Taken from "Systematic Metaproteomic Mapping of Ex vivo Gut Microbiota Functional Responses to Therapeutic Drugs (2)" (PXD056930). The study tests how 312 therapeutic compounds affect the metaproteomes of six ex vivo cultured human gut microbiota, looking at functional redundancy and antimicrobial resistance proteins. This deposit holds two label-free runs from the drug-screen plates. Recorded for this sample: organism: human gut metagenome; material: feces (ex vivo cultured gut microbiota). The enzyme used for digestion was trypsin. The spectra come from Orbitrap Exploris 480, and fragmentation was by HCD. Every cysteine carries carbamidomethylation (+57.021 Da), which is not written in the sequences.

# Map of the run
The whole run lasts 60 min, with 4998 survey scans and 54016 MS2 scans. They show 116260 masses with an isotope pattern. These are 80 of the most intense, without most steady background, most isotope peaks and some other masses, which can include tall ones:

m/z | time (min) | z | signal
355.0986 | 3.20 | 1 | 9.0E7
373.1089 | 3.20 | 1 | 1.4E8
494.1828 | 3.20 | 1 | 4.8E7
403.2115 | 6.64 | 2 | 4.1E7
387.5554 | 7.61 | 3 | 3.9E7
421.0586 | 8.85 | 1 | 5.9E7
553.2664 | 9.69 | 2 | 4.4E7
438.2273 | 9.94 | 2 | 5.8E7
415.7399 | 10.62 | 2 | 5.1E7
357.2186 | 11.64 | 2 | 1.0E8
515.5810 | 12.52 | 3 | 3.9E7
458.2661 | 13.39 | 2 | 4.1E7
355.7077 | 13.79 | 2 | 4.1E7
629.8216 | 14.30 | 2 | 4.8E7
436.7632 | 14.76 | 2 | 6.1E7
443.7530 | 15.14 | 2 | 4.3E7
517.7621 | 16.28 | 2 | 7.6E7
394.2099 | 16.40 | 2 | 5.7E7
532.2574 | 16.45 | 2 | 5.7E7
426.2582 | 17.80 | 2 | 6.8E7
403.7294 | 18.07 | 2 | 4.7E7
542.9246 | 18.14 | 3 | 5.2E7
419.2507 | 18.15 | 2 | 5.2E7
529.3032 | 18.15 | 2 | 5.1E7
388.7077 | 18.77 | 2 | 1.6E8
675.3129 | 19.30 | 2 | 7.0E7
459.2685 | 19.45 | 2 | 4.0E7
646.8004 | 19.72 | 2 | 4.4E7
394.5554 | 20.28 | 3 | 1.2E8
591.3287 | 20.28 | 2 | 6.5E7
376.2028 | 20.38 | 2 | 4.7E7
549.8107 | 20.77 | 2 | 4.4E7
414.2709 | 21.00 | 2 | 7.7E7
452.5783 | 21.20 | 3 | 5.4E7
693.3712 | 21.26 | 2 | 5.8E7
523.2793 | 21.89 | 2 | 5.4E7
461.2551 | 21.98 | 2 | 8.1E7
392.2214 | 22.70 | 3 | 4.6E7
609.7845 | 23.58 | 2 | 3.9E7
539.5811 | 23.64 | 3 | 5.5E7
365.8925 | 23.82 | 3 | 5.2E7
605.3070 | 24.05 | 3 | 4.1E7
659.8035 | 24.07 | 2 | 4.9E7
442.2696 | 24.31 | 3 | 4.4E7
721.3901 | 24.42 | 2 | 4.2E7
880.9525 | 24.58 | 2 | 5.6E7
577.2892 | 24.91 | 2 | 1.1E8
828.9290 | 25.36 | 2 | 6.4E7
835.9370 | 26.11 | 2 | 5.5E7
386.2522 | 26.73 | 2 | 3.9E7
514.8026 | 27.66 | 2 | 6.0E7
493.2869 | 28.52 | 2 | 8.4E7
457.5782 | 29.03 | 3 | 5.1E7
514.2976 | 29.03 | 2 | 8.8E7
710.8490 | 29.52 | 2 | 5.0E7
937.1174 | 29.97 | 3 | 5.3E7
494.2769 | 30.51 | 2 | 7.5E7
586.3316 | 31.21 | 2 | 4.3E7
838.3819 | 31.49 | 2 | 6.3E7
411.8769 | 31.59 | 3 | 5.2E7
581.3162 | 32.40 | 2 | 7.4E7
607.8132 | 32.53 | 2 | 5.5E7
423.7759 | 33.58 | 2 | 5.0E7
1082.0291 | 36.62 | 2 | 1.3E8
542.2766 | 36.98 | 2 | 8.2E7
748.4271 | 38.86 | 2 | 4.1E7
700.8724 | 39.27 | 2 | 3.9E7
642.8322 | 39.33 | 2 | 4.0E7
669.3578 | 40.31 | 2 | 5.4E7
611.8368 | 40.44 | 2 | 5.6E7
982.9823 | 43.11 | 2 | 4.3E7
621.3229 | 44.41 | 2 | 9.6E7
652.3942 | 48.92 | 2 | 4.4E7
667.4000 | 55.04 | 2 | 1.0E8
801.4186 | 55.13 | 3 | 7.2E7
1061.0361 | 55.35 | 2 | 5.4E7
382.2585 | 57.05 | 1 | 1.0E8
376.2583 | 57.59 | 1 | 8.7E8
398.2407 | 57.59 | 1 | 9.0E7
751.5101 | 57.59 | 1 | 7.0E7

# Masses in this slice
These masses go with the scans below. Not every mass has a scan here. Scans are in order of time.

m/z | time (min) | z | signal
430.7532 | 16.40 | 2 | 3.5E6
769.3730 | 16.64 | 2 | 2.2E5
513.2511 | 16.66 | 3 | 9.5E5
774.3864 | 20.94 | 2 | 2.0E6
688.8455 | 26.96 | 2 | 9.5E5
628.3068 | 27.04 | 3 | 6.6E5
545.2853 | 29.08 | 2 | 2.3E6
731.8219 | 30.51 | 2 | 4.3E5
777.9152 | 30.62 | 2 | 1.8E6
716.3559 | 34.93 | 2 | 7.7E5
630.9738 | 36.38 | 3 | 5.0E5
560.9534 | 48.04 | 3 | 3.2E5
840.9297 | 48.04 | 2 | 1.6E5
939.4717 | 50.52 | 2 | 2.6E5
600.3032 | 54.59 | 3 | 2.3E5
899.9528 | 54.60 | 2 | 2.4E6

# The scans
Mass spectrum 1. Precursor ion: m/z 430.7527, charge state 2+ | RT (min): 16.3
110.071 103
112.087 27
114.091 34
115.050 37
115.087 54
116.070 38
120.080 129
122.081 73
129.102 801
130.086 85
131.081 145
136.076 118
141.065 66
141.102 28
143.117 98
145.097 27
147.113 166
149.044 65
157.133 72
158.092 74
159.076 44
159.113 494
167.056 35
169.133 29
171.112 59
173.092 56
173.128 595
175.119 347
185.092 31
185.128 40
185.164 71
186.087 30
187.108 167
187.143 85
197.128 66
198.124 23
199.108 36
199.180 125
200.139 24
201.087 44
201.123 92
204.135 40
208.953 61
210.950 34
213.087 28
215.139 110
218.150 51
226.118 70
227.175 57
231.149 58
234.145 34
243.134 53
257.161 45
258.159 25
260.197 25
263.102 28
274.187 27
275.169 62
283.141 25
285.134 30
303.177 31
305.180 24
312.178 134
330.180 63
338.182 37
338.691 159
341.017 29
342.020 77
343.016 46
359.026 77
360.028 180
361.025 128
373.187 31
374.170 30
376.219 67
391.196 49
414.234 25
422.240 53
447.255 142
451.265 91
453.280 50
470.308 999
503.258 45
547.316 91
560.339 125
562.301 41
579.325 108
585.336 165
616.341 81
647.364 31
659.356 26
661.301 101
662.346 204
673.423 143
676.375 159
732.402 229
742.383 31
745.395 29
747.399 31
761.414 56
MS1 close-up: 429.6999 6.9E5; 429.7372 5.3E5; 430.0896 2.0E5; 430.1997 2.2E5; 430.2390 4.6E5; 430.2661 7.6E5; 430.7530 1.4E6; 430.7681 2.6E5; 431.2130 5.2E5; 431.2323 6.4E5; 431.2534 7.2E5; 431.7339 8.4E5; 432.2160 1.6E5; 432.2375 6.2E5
Fragment ions: immonium R-NH3 112.09; immonium F 120.08; y1-NH3 158.09; y1 175.12; y2-NH3 257.16; b2-H2O 258.16; y2 274.19; b3-H2O 373.19; b3-NH3 374.17; b3 391.20; precursor-NH3++ 422.24; y4-NH3 453.28; y4 470.31; y5 585.34; y6 732.40
Proposed sequence: KFDPVVR, 98%

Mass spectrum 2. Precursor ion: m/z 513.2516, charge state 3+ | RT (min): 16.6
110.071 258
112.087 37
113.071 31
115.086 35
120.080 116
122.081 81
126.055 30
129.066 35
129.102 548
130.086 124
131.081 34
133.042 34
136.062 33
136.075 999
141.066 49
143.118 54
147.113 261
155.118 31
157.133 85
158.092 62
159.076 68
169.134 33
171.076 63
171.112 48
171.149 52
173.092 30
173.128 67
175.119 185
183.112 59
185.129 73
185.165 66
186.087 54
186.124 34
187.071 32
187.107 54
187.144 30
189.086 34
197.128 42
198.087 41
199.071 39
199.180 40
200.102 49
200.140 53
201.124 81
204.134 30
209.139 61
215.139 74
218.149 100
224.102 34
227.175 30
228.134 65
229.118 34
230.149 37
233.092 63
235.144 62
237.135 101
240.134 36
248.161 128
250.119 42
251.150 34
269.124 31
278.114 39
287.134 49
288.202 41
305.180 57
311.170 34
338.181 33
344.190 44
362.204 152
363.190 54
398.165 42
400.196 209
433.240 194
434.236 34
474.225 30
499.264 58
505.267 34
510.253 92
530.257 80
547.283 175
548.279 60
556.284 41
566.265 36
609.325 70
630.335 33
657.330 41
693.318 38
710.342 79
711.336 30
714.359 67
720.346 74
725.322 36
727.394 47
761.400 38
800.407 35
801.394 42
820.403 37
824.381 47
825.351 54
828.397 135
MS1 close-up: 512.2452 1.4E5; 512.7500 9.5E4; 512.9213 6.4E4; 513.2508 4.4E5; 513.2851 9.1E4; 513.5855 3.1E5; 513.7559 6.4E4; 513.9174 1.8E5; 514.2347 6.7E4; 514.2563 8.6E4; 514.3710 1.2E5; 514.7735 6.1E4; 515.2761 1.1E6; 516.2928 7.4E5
Fragment ions: immonium H 110.07; internal AG 129.07; y1-H2O 129.10; y1-NH3 130.09; internal GT-CO 131.08; immonium Y 136.08; internal GT-H2O 141.07; y1 147.11; internal NA-CO 158.09; internal GT 159.08; y4-NH3++ 173.09; internal NA 186.09; y2-H2O 200.14; y2-NH3 201.12; internal VH-CO 209.14; y2 218.15; a2 235.14; internal VH 237.14; internal NY-CO 250.12; internal NY 278.11; internal AGSA 287.13; y3 305.18; y4-H2O 344.19; y4 362.20; b3 400.20; y5 433.24; b4 499.26; y6-NH3 530.26; y6 547.28; b5 556.28; b6 657.33; y7-NH3 693.32; y7 710.34; b7 714.36; a8 800.41; y8 824.38; b8 828.40
Proposed sequence: YVHVGTGNYNAGSAK, 99%

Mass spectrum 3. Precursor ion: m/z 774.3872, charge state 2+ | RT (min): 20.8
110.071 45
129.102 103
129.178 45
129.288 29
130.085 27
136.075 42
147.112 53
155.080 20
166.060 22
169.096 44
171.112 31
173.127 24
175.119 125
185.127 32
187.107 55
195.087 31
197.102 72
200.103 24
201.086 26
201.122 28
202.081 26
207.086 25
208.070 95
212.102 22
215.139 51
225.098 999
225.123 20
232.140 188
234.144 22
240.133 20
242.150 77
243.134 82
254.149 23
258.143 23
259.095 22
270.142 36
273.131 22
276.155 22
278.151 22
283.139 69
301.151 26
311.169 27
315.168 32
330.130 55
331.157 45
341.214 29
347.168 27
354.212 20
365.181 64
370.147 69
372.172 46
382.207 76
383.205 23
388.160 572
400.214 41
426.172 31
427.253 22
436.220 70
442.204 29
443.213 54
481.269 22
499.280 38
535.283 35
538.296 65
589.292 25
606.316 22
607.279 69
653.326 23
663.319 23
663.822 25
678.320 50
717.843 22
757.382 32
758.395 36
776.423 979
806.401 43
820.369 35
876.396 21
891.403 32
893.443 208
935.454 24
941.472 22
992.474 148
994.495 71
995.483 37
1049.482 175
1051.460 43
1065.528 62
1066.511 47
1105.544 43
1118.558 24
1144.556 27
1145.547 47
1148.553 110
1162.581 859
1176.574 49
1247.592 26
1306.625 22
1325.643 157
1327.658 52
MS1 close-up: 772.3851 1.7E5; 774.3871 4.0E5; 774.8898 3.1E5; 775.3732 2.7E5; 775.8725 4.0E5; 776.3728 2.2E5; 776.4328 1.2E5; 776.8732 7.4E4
Fragment ions: y1 175.12; b3 200.10; b4-H2O 283.14; b4 301.15; b5-H2O 382.21; b5 400.21; b6-H2O 481.27; b6 499.28; b7-H2O 538.30; y8 820.37; y9 891.40; y10 992.47; y11 1049.48; y12 1148.55
Proposed sequence: AGATVVGTATSEAGAER, 90%

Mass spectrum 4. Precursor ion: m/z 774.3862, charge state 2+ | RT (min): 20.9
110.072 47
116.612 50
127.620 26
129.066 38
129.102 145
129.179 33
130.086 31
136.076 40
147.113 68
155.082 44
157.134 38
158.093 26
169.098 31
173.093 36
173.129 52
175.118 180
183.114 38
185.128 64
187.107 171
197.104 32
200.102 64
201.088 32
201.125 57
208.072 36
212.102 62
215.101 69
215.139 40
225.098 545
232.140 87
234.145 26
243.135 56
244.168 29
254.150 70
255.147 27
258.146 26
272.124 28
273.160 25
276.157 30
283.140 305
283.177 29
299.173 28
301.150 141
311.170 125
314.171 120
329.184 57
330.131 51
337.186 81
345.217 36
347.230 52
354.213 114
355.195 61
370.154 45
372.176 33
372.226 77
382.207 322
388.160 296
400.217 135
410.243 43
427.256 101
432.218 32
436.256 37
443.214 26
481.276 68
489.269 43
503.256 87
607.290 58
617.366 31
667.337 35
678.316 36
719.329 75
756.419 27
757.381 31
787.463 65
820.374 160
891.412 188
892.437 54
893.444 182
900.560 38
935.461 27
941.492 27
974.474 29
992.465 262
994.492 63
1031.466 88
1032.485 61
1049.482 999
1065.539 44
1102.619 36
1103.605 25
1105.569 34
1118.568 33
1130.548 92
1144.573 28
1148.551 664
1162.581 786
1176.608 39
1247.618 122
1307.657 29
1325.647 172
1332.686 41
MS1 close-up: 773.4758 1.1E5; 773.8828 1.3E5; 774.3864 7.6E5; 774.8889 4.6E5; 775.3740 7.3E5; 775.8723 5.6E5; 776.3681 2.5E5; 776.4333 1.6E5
Same precursor as scan 3 and at about the same time. Recurring here: scan 3's b4, b5, y1, y8, y9, y10, y11 and y12.
Fragment ions: b2 129.07; internal AT-H2O 155.08; y1-NH3 158.09; internal AT 173.09; y1 175.12; b3 200.10; internal EA 201.09; internal VGT 258.15; b4-H2O 283.14; b4 301.15; b5-H2O 382.21; b5 400.22; y4 432.22; b6-H2O 481.28; y5 503.26; y7 719.33; y8 820.37; y9 891.41; y10 992.47; y11-H2O 1031.47; y11 1049.48; y12-H2O 1130.55; y12 1148.55; y13 1247.62
Proposed sequence: AGATVVGTATSEAGAER, 99%

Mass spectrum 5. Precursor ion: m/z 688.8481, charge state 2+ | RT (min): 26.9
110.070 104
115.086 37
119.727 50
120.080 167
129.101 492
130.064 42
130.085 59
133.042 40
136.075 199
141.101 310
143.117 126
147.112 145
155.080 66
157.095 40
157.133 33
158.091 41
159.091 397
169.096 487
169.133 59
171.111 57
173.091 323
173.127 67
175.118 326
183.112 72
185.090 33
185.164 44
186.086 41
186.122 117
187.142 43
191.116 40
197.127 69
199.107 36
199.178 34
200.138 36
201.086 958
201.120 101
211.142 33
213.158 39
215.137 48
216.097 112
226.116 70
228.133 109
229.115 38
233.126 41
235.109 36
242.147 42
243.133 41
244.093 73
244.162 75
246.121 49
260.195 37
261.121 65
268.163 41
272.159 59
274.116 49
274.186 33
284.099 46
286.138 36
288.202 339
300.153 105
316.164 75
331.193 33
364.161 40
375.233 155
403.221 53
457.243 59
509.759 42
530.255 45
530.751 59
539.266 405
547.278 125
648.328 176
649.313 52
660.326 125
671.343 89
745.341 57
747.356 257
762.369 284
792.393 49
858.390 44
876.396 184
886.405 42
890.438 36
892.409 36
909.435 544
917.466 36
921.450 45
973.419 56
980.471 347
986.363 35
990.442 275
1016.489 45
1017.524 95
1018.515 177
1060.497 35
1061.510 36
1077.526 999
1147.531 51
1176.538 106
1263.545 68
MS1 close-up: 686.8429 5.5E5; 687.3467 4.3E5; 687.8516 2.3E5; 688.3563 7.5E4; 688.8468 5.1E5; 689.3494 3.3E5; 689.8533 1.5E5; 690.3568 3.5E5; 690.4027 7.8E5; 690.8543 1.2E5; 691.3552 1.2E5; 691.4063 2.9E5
Fragment ions: immonium F 120.08; internal PA-CO 141.10; y1-NH3 158.09; internal PA 169.10; internal VP-CO 169.13; a2 173.09; internal TV-CO 173.13; y1 175.12; internal TV-H2O 183.11; internal VP 197.13; b2 201.09; internal TV 201.12; internal NT 216.10; internal EV 229.12; internal VPA 268.16; a3 272.16; y2 274.19; b3 300.15; internal PAF 316.16; y3 375.23; y5-NH3 530.26; y10-NH3++ 530.75; y10++ 539.27; y5 547.28; y6 648.33; y7-NH3 745.34; y7 762.37; y8-NH3 892.41; y8 909.44; y9 980.47; y10-NH3 1060.50; y10-NH3 isotope 1061.51; y10 1077.53
Proposed sequence: AEVPAFNTGDTVR, 90%

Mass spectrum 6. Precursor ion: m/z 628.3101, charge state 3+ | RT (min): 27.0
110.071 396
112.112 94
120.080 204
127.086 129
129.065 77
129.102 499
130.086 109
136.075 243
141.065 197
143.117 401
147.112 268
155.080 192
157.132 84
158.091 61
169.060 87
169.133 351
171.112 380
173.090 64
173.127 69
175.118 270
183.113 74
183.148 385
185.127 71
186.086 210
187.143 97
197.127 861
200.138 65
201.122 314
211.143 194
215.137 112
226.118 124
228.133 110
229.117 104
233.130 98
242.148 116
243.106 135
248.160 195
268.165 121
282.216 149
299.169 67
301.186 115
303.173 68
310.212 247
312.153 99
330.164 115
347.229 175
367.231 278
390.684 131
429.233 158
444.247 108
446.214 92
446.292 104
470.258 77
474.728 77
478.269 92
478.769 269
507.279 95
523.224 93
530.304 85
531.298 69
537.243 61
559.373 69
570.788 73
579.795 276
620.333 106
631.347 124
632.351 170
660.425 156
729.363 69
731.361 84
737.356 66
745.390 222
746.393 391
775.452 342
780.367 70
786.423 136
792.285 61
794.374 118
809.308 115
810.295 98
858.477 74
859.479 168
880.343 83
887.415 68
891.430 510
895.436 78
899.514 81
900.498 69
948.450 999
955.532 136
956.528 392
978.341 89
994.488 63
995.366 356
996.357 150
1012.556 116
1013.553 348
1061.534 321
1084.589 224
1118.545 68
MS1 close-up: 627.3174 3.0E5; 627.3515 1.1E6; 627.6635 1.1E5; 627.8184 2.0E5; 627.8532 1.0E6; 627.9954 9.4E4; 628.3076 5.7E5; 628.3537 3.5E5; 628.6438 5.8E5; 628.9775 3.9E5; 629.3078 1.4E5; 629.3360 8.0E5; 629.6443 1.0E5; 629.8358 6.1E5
Fragment ions: immonium H 110.07; y1-H2O 129.10; y1-NH3 130.09; y1 147.11; a2 158.09; b2-NH3 169.06; b2 186.09; y4-NH3++ 215.14; y2 248.16; y3 347.23; y4 446.29; b5 523.22; y5 559.37; y6 660.43; y7 775.45; b8-NH3 792.29; b8 809.31; b9 880.34; b10-NH3 978.34; b10 995.37
Proposed sequence: ANAEHNDGADIDTLVVTK, 99%

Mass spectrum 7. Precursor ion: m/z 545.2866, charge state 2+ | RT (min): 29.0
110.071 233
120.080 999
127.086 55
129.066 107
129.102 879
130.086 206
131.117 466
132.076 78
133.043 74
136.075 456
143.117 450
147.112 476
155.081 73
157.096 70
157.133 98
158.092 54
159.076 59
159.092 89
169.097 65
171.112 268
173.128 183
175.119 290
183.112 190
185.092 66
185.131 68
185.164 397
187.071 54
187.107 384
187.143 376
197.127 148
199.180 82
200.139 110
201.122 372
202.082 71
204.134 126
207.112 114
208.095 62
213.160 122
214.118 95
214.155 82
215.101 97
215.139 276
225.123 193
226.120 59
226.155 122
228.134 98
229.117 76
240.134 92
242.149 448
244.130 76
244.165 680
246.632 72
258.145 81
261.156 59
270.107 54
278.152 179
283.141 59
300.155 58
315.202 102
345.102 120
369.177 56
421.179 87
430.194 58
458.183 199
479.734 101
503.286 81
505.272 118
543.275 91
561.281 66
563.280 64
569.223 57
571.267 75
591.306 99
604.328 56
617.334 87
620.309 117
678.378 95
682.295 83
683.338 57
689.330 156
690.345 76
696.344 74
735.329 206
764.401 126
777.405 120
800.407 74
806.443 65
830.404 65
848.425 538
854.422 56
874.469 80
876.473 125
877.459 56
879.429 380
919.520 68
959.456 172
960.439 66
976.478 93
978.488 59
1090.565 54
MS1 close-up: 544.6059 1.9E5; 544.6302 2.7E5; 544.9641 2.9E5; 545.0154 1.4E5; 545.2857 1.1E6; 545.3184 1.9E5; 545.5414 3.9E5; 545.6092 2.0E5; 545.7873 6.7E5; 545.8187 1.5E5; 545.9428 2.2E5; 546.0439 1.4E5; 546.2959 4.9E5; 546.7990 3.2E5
Fragment ions: y1-H2O 129.10; y1-NH3 130.09; y1 147.11; a2 214.16; b2-NH3 225.12; b2 242.15; y2 278.15; y8-H2O++ 479.73; y4 505.27; y5 620.31; b6-NH3 682.30; y6 735.33; y7-H2O 830.40; y7 848.43; y8-NH3 959.46; y8 976.48
Proposed sequence: IQIDDNIMK, 99%

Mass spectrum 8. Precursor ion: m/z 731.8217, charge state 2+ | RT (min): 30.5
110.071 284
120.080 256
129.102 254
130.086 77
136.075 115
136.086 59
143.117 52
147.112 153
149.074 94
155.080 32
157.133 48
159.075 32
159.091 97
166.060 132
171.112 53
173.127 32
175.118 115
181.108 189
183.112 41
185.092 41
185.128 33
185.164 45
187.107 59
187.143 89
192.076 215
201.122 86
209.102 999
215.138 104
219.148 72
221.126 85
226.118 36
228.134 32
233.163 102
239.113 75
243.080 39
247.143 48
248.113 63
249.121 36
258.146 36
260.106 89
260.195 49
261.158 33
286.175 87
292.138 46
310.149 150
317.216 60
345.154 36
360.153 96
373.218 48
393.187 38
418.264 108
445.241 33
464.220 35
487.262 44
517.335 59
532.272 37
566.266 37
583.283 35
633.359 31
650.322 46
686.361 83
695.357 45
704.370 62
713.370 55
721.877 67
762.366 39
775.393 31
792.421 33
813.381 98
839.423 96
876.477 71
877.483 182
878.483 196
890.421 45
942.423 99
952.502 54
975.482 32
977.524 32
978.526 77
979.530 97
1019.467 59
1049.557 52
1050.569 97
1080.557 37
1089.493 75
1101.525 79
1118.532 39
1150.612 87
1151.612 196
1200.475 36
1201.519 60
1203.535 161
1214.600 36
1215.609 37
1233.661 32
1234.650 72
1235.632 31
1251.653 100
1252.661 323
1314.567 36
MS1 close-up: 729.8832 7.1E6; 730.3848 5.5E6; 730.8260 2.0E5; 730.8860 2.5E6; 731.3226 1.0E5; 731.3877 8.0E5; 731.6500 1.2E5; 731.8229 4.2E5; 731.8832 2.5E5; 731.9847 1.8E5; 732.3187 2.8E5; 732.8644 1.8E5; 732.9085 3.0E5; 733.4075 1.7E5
Fragment ions: immonium F 120.08; immonium Y 136.08; y1 175.12; b2-NH3 243.08; b2 260.11; y3 373.22; y4 487.26; y5 650.32; y6 813.38; y7 942.42; y8 1089.49; y9 1203.54; y10-NH3 1314.57
Proposed sequence: MQNFEYYNPTR, 90%

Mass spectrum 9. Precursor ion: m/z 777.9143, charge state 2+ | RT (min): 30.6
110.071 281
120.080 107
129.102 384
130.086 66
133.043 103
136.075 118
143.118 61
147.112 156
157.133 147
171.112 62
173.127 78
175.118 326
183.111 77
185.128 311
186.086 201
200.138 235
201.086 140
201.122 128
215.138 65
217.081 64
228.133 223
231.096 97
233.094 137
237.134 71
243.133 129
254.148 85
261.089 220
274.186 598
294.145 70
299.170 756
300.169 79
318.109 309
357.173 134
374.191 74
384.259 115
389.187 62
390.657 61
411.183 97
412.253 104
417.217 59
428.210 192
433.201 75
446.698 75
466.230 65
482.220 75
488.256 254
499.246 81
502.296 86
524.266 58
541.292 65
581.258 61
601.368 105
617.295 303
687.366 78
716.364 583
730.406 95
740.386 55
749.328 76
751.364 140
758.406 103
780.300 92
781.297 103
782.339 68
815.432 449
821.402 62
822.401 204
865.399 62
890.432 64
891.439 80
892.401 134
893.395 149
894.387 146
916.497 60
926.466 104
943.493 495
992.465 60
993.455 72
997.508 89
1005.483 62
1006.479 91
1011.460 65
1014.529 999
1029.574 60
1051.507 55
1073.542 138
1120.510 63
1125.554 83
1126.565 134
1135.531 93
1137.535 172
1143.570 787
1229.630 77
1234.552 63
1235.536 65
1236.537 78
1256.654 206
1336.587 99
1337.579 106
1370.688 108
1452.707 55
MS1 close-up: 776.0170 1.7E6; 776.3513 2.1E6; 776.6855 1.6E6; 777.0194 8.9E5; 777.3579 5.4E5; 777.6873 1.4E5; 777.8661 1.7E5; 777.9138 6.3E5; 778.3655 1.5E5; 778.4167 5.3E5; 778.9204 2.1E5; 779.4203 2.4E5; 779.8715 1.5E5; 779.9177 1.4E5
Fragment ions: a2 157.13; y1 175.12; b2 185.13; b3 299.17; internal NLE 357.17; a4 384.26; b4 412.25; y3 417.22; internal ANLE 428.21; y4 488.26; b5-NH3 524.27; b5 541.29; b7 740.39; y7 815.43; y8-NH3 926.47; y8 943.49; y9-NH3 997.51; y9 1014.53; y10-H2O 1125.55; y10 1143.57; y11 1256.65; y12 1370.69
Proposed sequence: IANLEAQLAE(+14.02)AQNR, 40% / something unlisted, 60%

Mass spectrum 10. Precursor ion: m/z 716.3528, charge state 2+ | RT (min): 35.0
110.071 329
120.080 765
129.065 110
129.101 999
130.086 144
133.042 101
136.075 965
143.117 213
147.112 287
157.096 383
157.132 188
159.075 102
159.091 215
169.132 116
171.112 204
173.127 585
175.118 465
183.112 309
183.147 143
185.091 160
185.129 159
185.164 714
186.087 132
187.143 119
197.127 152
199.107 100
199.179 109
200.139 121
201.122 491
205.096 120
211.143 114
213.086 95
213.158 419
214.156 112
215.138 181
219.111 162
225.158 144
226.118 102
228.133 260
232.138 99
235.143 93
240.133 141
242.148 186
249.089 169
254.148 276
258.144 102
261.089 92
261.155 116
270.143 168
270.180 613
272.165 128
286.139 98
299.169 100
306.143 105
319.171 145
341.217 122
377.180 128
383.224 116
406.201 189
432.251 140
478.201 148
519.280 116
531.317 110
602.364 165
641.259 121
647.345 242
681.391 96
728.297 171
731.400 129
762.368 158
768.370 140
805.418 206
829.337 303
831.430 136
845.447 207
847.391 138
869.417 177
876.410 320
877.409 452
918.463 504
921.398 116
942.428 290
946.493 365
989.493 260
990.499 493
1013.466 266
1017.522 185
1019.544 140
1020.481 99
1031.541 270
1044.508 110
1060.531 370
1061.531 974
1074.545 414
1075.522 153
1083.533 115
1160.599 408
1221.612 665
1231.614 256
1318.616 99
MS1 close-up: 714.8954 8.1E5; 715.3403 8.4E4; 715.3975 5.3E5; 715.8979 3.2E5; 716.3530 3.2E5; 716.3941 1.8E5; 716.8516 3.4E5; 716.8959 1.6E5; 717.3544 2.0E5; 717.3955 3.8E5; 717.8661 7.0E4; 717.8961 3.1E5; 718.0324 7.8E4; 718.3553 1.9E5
Fragment ions: immonium F 120.08; y1-H2O 129.10; y1-NH3 130.09; immonium C(cam) 133.04; immonium Y 136.08; y1 147.11; a2 173.13; b2-H2O 183.11; b2 201.12; b3-H2O 254.15; y2 261.16; internal SAF 306.14; internal SAFA 377.18; y4 478.20; y5 641.26; y6 728.30; y7 829.34; y8 942.43; y9 1013.47; y12 1318.62
Proposed sequence: ISAFALTSYGCNK, 99%
Further peaks fit a co-eluting peptide: GVLVALNDQISSGR, charge 2, m/z 714.90; its peaks: b2 157.10; y1 175.12; y2 232.14; b3 270.18; y3 319.17; y4 406.20; y6 647.35; y7 762.37; y8 876.41; y9 989.49; y10 1060.53

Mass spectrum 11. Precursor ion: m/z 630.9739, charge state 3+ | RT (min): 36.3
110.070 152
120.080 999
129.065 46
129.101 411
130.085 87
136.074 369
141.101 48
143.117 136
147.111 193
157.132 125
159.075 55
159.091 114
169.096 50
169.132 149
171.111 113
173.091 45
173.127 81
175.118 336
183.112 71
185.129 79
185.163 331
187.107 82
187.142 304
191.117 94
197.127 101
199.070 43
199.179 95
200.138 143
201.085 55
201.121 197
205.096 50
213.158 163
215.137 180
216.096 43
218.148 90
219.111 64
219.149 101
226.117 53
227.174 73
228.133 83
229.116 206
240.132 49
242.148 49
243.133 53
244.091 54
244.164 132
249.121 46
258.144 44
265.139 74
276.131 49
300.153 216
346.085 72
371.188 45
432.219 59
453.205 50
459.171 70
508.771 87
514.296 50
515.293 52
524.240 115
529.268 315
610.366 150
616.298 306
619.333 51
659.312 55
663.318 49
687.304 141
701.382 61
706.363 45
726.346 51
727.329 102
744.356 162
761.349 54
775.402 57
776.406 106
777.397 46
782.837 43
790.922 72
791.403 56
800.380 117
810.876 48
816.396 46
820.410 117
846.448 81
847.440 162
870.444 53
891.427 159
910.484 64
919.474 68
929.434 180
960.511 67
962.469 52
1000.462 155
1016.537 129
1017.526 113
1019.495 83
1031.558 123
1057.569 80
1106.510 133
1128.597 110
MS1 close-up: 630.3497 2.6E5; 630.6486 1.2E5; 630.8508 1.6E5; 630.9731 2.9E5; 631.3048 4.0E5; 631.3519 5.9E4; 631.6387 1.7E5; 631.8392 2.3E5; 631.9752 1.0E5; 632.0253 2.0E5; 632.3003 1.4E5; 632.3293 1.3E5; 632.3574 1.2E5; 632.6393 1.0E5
Fragment ions: immonium H 110.07; immonium F 120.08; immonium Y 136.07; a2 173.13; y1 175.12; b2-H2O 183.11; b2 201.12; internal PAA 240.13; y5++ 265.14; y4 432.22; b4 453.21; b5 524.24; y5 529.27; y6 616.30; a6 659.31; b6 687.30; y7-H2O 726.35; y7-NH3 727.33; y7 744.36; b7 800.38; y8 891.43; b8 929.43; y9 962.47; b9 1000.46
Proposed sequence: SLHDAYLEAFQSPAADR, 99%

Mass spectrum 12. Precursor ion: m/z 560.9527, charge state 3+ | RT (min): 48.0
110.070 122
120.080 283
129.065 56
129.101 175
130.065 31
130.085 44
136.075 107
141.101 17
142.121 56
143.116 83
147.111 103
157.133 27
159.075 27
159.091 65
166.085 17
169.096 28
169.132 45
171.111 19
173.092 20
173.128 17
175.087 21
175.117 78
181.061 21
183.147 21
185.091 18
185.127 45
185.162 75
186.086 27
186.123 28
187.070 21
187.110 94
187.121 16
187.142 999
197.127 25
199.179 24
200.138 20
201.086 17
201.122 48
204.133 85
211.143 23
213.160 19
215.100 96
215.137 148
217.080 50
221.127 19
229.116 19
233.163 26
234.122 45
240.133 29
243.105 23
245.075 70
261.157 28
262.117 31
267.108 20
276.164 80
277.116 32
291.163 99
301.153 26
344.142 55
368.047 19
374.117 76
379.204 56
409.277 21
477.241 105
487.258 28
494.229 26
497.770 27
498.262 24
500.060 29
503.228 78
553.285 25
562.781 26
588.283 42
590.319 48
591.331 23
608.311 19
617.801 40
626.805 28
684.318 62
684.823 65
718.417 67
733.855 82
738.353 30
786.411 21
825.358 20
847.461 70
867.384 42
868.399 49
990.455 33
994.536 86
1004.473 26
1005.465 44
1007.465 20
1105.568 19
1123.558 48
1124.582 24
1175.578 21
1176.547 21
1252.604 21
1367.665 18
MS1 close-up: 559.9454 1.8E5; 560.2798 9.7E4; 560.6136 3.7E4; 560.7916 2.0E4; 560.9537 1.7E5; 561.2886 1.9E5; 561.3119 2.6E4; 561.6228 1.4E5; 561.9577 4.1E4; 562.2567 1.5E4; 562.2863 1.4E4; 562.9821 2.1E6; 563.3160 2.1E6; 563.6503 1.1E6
Fragment ions: immonium F 120.08; y1-H2O 129.10; y1-NH3 130.09; y1 147.11; immonium W 159.09; y2-H2O 186.12; y2-NH3 187.11; a2 187.14; b2-H2O 197.13; y2 204.13; internal VD 215.10; b2 215.14; internal DE-CO 217.08; internal DE 245.08; internal EF 277.12; y3 291.16; internal VDE 344.14; internal DEE 374.12; y4 477.24; y8++ 497.77; y9-H2O++ 553.29; y5 590.32; y10-H2O++ 617.80; y10++ 626.81; y11++ 684.32; y11++ isotope 684.82; y6 718.42; y12++ 733.86; y7 847.46; y8 994.54; y9-H2O 1105.57; y9 1123.56; y10 1252.60
Proposed sequence: TIVDEEFEKIWSGK, 99%

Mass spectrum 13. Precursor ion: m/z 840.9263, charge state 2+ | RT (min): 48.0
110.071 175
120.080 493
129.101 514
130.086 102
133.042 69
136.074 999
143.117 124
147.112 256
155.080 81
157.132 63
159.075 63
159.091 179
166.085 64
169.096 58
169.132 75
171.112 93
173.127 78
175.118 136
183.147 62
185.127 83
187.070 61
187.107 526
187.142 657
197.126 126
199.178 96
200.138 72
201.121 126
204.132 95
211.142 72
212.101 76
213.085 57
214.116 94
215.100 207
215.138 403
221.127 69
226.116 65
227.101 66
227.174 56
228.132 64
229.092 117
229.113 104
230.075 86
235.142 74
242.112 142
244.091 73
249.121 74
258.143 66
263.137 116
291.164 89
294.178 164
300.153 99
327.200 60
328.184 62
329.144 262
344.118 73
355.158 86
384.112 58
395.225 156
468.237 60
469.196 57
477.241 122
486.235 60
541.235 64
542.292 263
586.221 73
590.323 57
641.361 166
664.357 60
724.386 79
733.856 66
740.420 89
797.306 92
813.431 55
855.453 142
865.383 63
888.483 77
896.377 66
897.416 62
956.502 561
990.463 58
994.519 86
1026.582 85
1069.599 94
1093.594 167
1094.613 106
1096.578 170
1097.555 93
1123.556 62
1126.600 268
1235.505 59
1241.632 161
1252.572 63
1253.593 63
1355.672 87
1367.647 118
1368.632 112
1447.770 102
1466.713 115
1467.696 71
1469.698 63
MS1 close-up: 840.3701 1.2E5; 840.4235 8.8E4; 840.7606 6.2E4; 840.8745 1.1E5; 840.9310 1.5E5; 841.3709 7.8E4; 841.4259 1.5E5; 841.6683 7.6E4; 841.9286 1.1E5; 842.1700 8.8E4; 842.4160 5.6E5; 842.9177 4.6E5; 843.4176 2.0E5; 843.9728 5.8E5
The same neutral mass as scan 12, in a different charge state and at about the same time. Recurring here: that scan's y1, y2, y3, y4, y5, y8, y9 and y12++.
Fragment ions: immonium F 120.08; y1-H2O 129.10; y1-NH3 130.09; y1 147.11; immonium W 159.09; y2-NH3 187.11; a2 187.14; b2-H2O 197.13; y2 204.13; b2 215.14; y3 291.16; internal IVD 328.18; y4 477.24; y5 590.32; y12++ 733.86; y8 994.52; y9 1123.56; y11 1367.65; y12 1466.71
Proposed sequence: TIVDEEFEKIWSGK, 99%

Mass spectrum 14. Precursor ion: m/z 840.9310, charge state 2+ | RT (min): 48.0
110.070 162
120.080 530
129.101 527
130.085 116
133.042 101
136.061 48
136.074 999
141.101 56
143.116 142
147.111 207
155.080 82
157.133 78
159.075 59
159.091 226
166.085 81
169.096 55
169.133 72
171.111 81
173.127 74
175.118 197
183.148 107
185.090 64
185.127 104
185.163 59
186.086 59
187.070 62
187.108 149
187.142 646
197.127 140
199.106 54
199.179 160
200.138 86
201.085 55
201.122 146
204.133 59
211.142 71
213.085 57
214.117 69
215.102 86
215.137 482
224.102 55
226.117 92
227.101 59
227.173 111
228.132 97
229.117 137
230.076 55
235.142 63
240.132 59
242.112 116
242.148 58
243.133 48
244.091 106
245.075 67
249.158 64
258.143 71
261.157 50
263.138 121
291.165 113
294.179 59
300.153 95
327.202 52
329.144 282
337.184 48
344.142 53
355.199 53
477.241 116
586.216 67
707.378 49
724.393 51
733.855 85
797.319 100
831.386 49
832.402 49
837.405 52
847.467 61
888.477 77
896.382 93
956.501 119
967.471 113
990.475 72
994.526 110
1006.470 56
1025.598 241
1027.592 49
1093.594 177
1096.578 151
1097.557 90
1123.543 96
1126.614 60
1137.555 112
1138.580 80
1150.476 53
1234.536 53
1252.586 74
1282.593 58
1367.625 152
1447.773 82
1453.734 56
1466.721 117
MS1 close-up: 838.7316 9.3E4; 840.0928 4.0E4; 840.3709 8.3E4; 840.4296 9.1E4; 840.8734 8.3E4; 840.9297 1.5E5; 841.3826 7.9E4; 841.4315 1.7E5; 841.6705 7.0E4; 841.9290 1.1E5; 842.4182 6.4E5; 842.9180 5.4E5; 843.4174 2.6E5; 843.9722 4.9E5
The same precursor as scan 13 and at about the same time. Recurring here: that scan's y1, y2, y3, y4, y8, y11, y12 and y12++.
Fragment ions: immonium F 120.08; y1-H2O 129.10; y1-NH3 130.09; y1 147.11; immonium W 159.09; y2-NH3 187.11; a2 187.14; b2-H2O 197.13; y2 204.13; b2 215.14; y3 291.17; internal VDE 344.14; y4 477.24; y12++ 733.86; precursor-NH3++ 832.40; y7 847.47; y8 994.53; y11 1367.63; y12 1466.72
Proposed sequence: TIVDEEFEKIWSGK, 99%

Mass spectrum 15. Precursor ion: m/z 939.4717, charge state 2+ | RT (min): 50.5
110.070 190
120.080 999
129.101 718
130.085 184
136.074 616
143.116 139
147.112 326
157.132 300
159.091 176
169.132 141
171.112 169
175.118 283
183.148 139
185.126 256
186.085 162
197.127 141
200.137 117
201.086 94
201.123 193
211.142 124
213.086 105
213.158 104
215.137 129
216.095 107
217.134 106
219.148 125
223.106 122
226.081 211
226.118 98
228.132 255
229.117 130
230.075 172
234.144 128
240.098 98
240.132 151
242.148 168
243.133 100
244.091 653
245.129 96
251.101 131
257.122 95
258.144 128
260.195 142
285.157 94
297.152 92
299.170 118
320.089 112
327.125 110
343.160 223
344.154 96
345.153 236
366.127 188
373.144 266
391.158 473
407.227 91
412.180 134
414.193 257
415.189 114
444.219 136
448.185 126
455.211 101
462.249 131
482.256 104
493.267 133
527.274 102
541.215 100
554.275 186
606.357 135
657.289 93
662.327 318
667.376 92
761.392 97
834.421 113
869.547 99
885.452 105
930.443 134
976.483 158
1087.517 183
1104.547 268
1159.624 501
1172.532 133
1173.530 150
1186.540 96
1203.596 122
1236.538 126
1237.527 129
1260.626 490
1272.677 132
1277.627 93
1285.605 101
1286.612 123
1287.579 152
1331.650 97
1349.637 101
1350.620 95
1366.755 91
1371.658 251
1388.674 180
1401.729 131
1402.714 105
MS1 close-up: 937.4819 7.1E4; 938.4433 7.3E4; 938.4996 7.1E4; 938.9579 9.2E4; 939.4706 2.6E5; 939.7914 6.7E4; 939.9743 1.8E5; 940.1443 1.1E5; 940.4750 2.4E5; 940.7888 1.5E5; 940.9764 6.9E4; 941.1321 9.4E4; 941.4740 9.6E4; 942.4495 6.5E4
Fragment ions: immonium F 120.08; y1-H2O 129.10; y1-NH3 130.09; y1 147.11; a2 216.10; b2-H2O 226.08; y2 234.14; b2 244.09; internal QNT 344.15; b3-H2O 373.14; b3 391.16; y4 462.25; b6-H2O 657.29; y6 662.33; y7 761.39; precursor-H2O++ 930.44; y9 976.48; y10-NH3 1087.52; y10 1104.55; y11 1203.60; y12 1260.63; y13-NH3 1371.66; y13 1388.67
Proposed sequence: ENFVQGVQNTVAEDLSK, 90%

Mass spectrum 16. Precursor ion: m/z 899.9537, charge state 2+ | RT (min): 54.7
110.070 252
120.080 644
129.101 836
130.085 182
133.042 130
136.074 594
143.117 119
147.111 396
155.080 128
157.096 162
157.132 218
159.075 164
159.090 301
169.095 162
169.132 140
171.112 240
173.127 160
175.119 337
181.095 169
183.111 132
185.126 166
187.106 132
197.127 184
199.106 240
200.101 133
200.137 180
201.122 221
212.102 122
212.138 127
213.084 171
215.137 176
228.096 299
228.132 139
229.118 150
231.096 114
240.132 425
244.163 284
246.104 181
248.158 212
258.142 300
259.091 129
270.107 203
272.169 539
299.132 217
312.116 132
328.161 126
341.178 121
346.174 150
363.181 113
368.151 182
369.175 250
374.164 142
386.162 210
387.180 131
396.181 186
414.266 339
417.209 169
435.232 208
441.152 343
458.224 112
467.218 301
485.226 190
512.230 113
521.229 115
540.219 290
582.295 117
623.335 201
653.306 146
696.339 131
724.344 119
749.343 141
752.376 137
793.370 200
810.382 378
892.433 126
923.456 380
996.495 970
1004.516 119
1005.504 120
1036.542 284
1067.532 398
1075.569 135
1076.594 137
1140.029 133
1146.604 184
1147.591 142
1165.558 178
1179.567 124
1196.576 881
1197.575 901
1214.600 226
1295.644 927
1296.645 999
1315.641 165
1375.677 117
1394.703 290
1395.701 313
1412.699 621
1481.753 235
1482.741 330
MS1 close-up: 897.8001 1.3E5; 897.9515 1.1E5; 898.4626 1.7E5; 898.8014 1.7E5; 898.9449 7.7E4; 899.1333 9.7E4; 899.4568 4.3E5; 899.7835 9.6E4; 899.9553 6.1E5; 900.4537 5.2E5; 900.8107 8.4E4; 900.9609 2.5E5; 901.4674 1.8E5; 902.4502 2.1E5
Fragment ions: immonium F 120.08; a2 129.10; y1-NH3 130.09; y1 147.11; b2 157.10; b3-H2O 240.13; y2 248.16; b3 258.14; internal PTF-H2O 328.16; internal PTF 346.17; y3 363.18; b4-H2O 369.18; b4 387.18; internal PTFA 417.21; y5 623.34; internal PFEFLD 749.34; y6 752.38; y8 996.50; y9 1067.53; y10-H2O 1196.58; y10-NH3 1197.58; y10 1214.60; y11 1315.64; y12 1412.70
Proposed sequence: VGTEPTFAPFEFLDTK, 99%

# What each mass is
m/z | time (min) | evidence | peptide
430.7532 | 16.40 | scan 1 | KFDPVVR
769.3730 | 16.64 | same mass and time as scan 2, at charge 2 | YVHVGTGNYNAGSAK
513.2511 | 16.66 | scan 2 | YVHVGTGNYNAGSAK
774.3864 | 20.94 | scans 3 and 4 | AGATVVGTATSEAGAER
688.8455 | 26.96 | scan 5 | AEVPAFNTGDTVR
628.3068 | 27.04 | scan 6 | ANAEHNDGADIDTLVVTK
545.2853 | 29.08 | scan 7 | IQIDDNIMK
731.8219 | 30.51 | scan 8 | MQNFEYYNPTR
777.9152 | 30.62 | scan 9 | IANLEAQLAE(+14.02)AQNR (only a guess)
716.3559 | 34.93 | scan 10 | ISAFALTSYGCNK
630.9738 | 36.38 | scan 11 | SLHDAYLEAFQSPAADR
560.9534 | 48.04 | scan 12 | TIVDEEFEKIWSGK
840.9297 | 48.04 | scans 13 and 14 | TIVDEEFEKIWSGK
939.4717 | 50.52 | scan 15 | ENFVQGVQNTVAEDLSK
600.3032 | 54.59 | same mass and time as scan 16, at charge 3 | VGTEPTFAPFEFLDTK
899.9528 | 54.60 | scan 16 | VGTEPTFAPFEFLDTK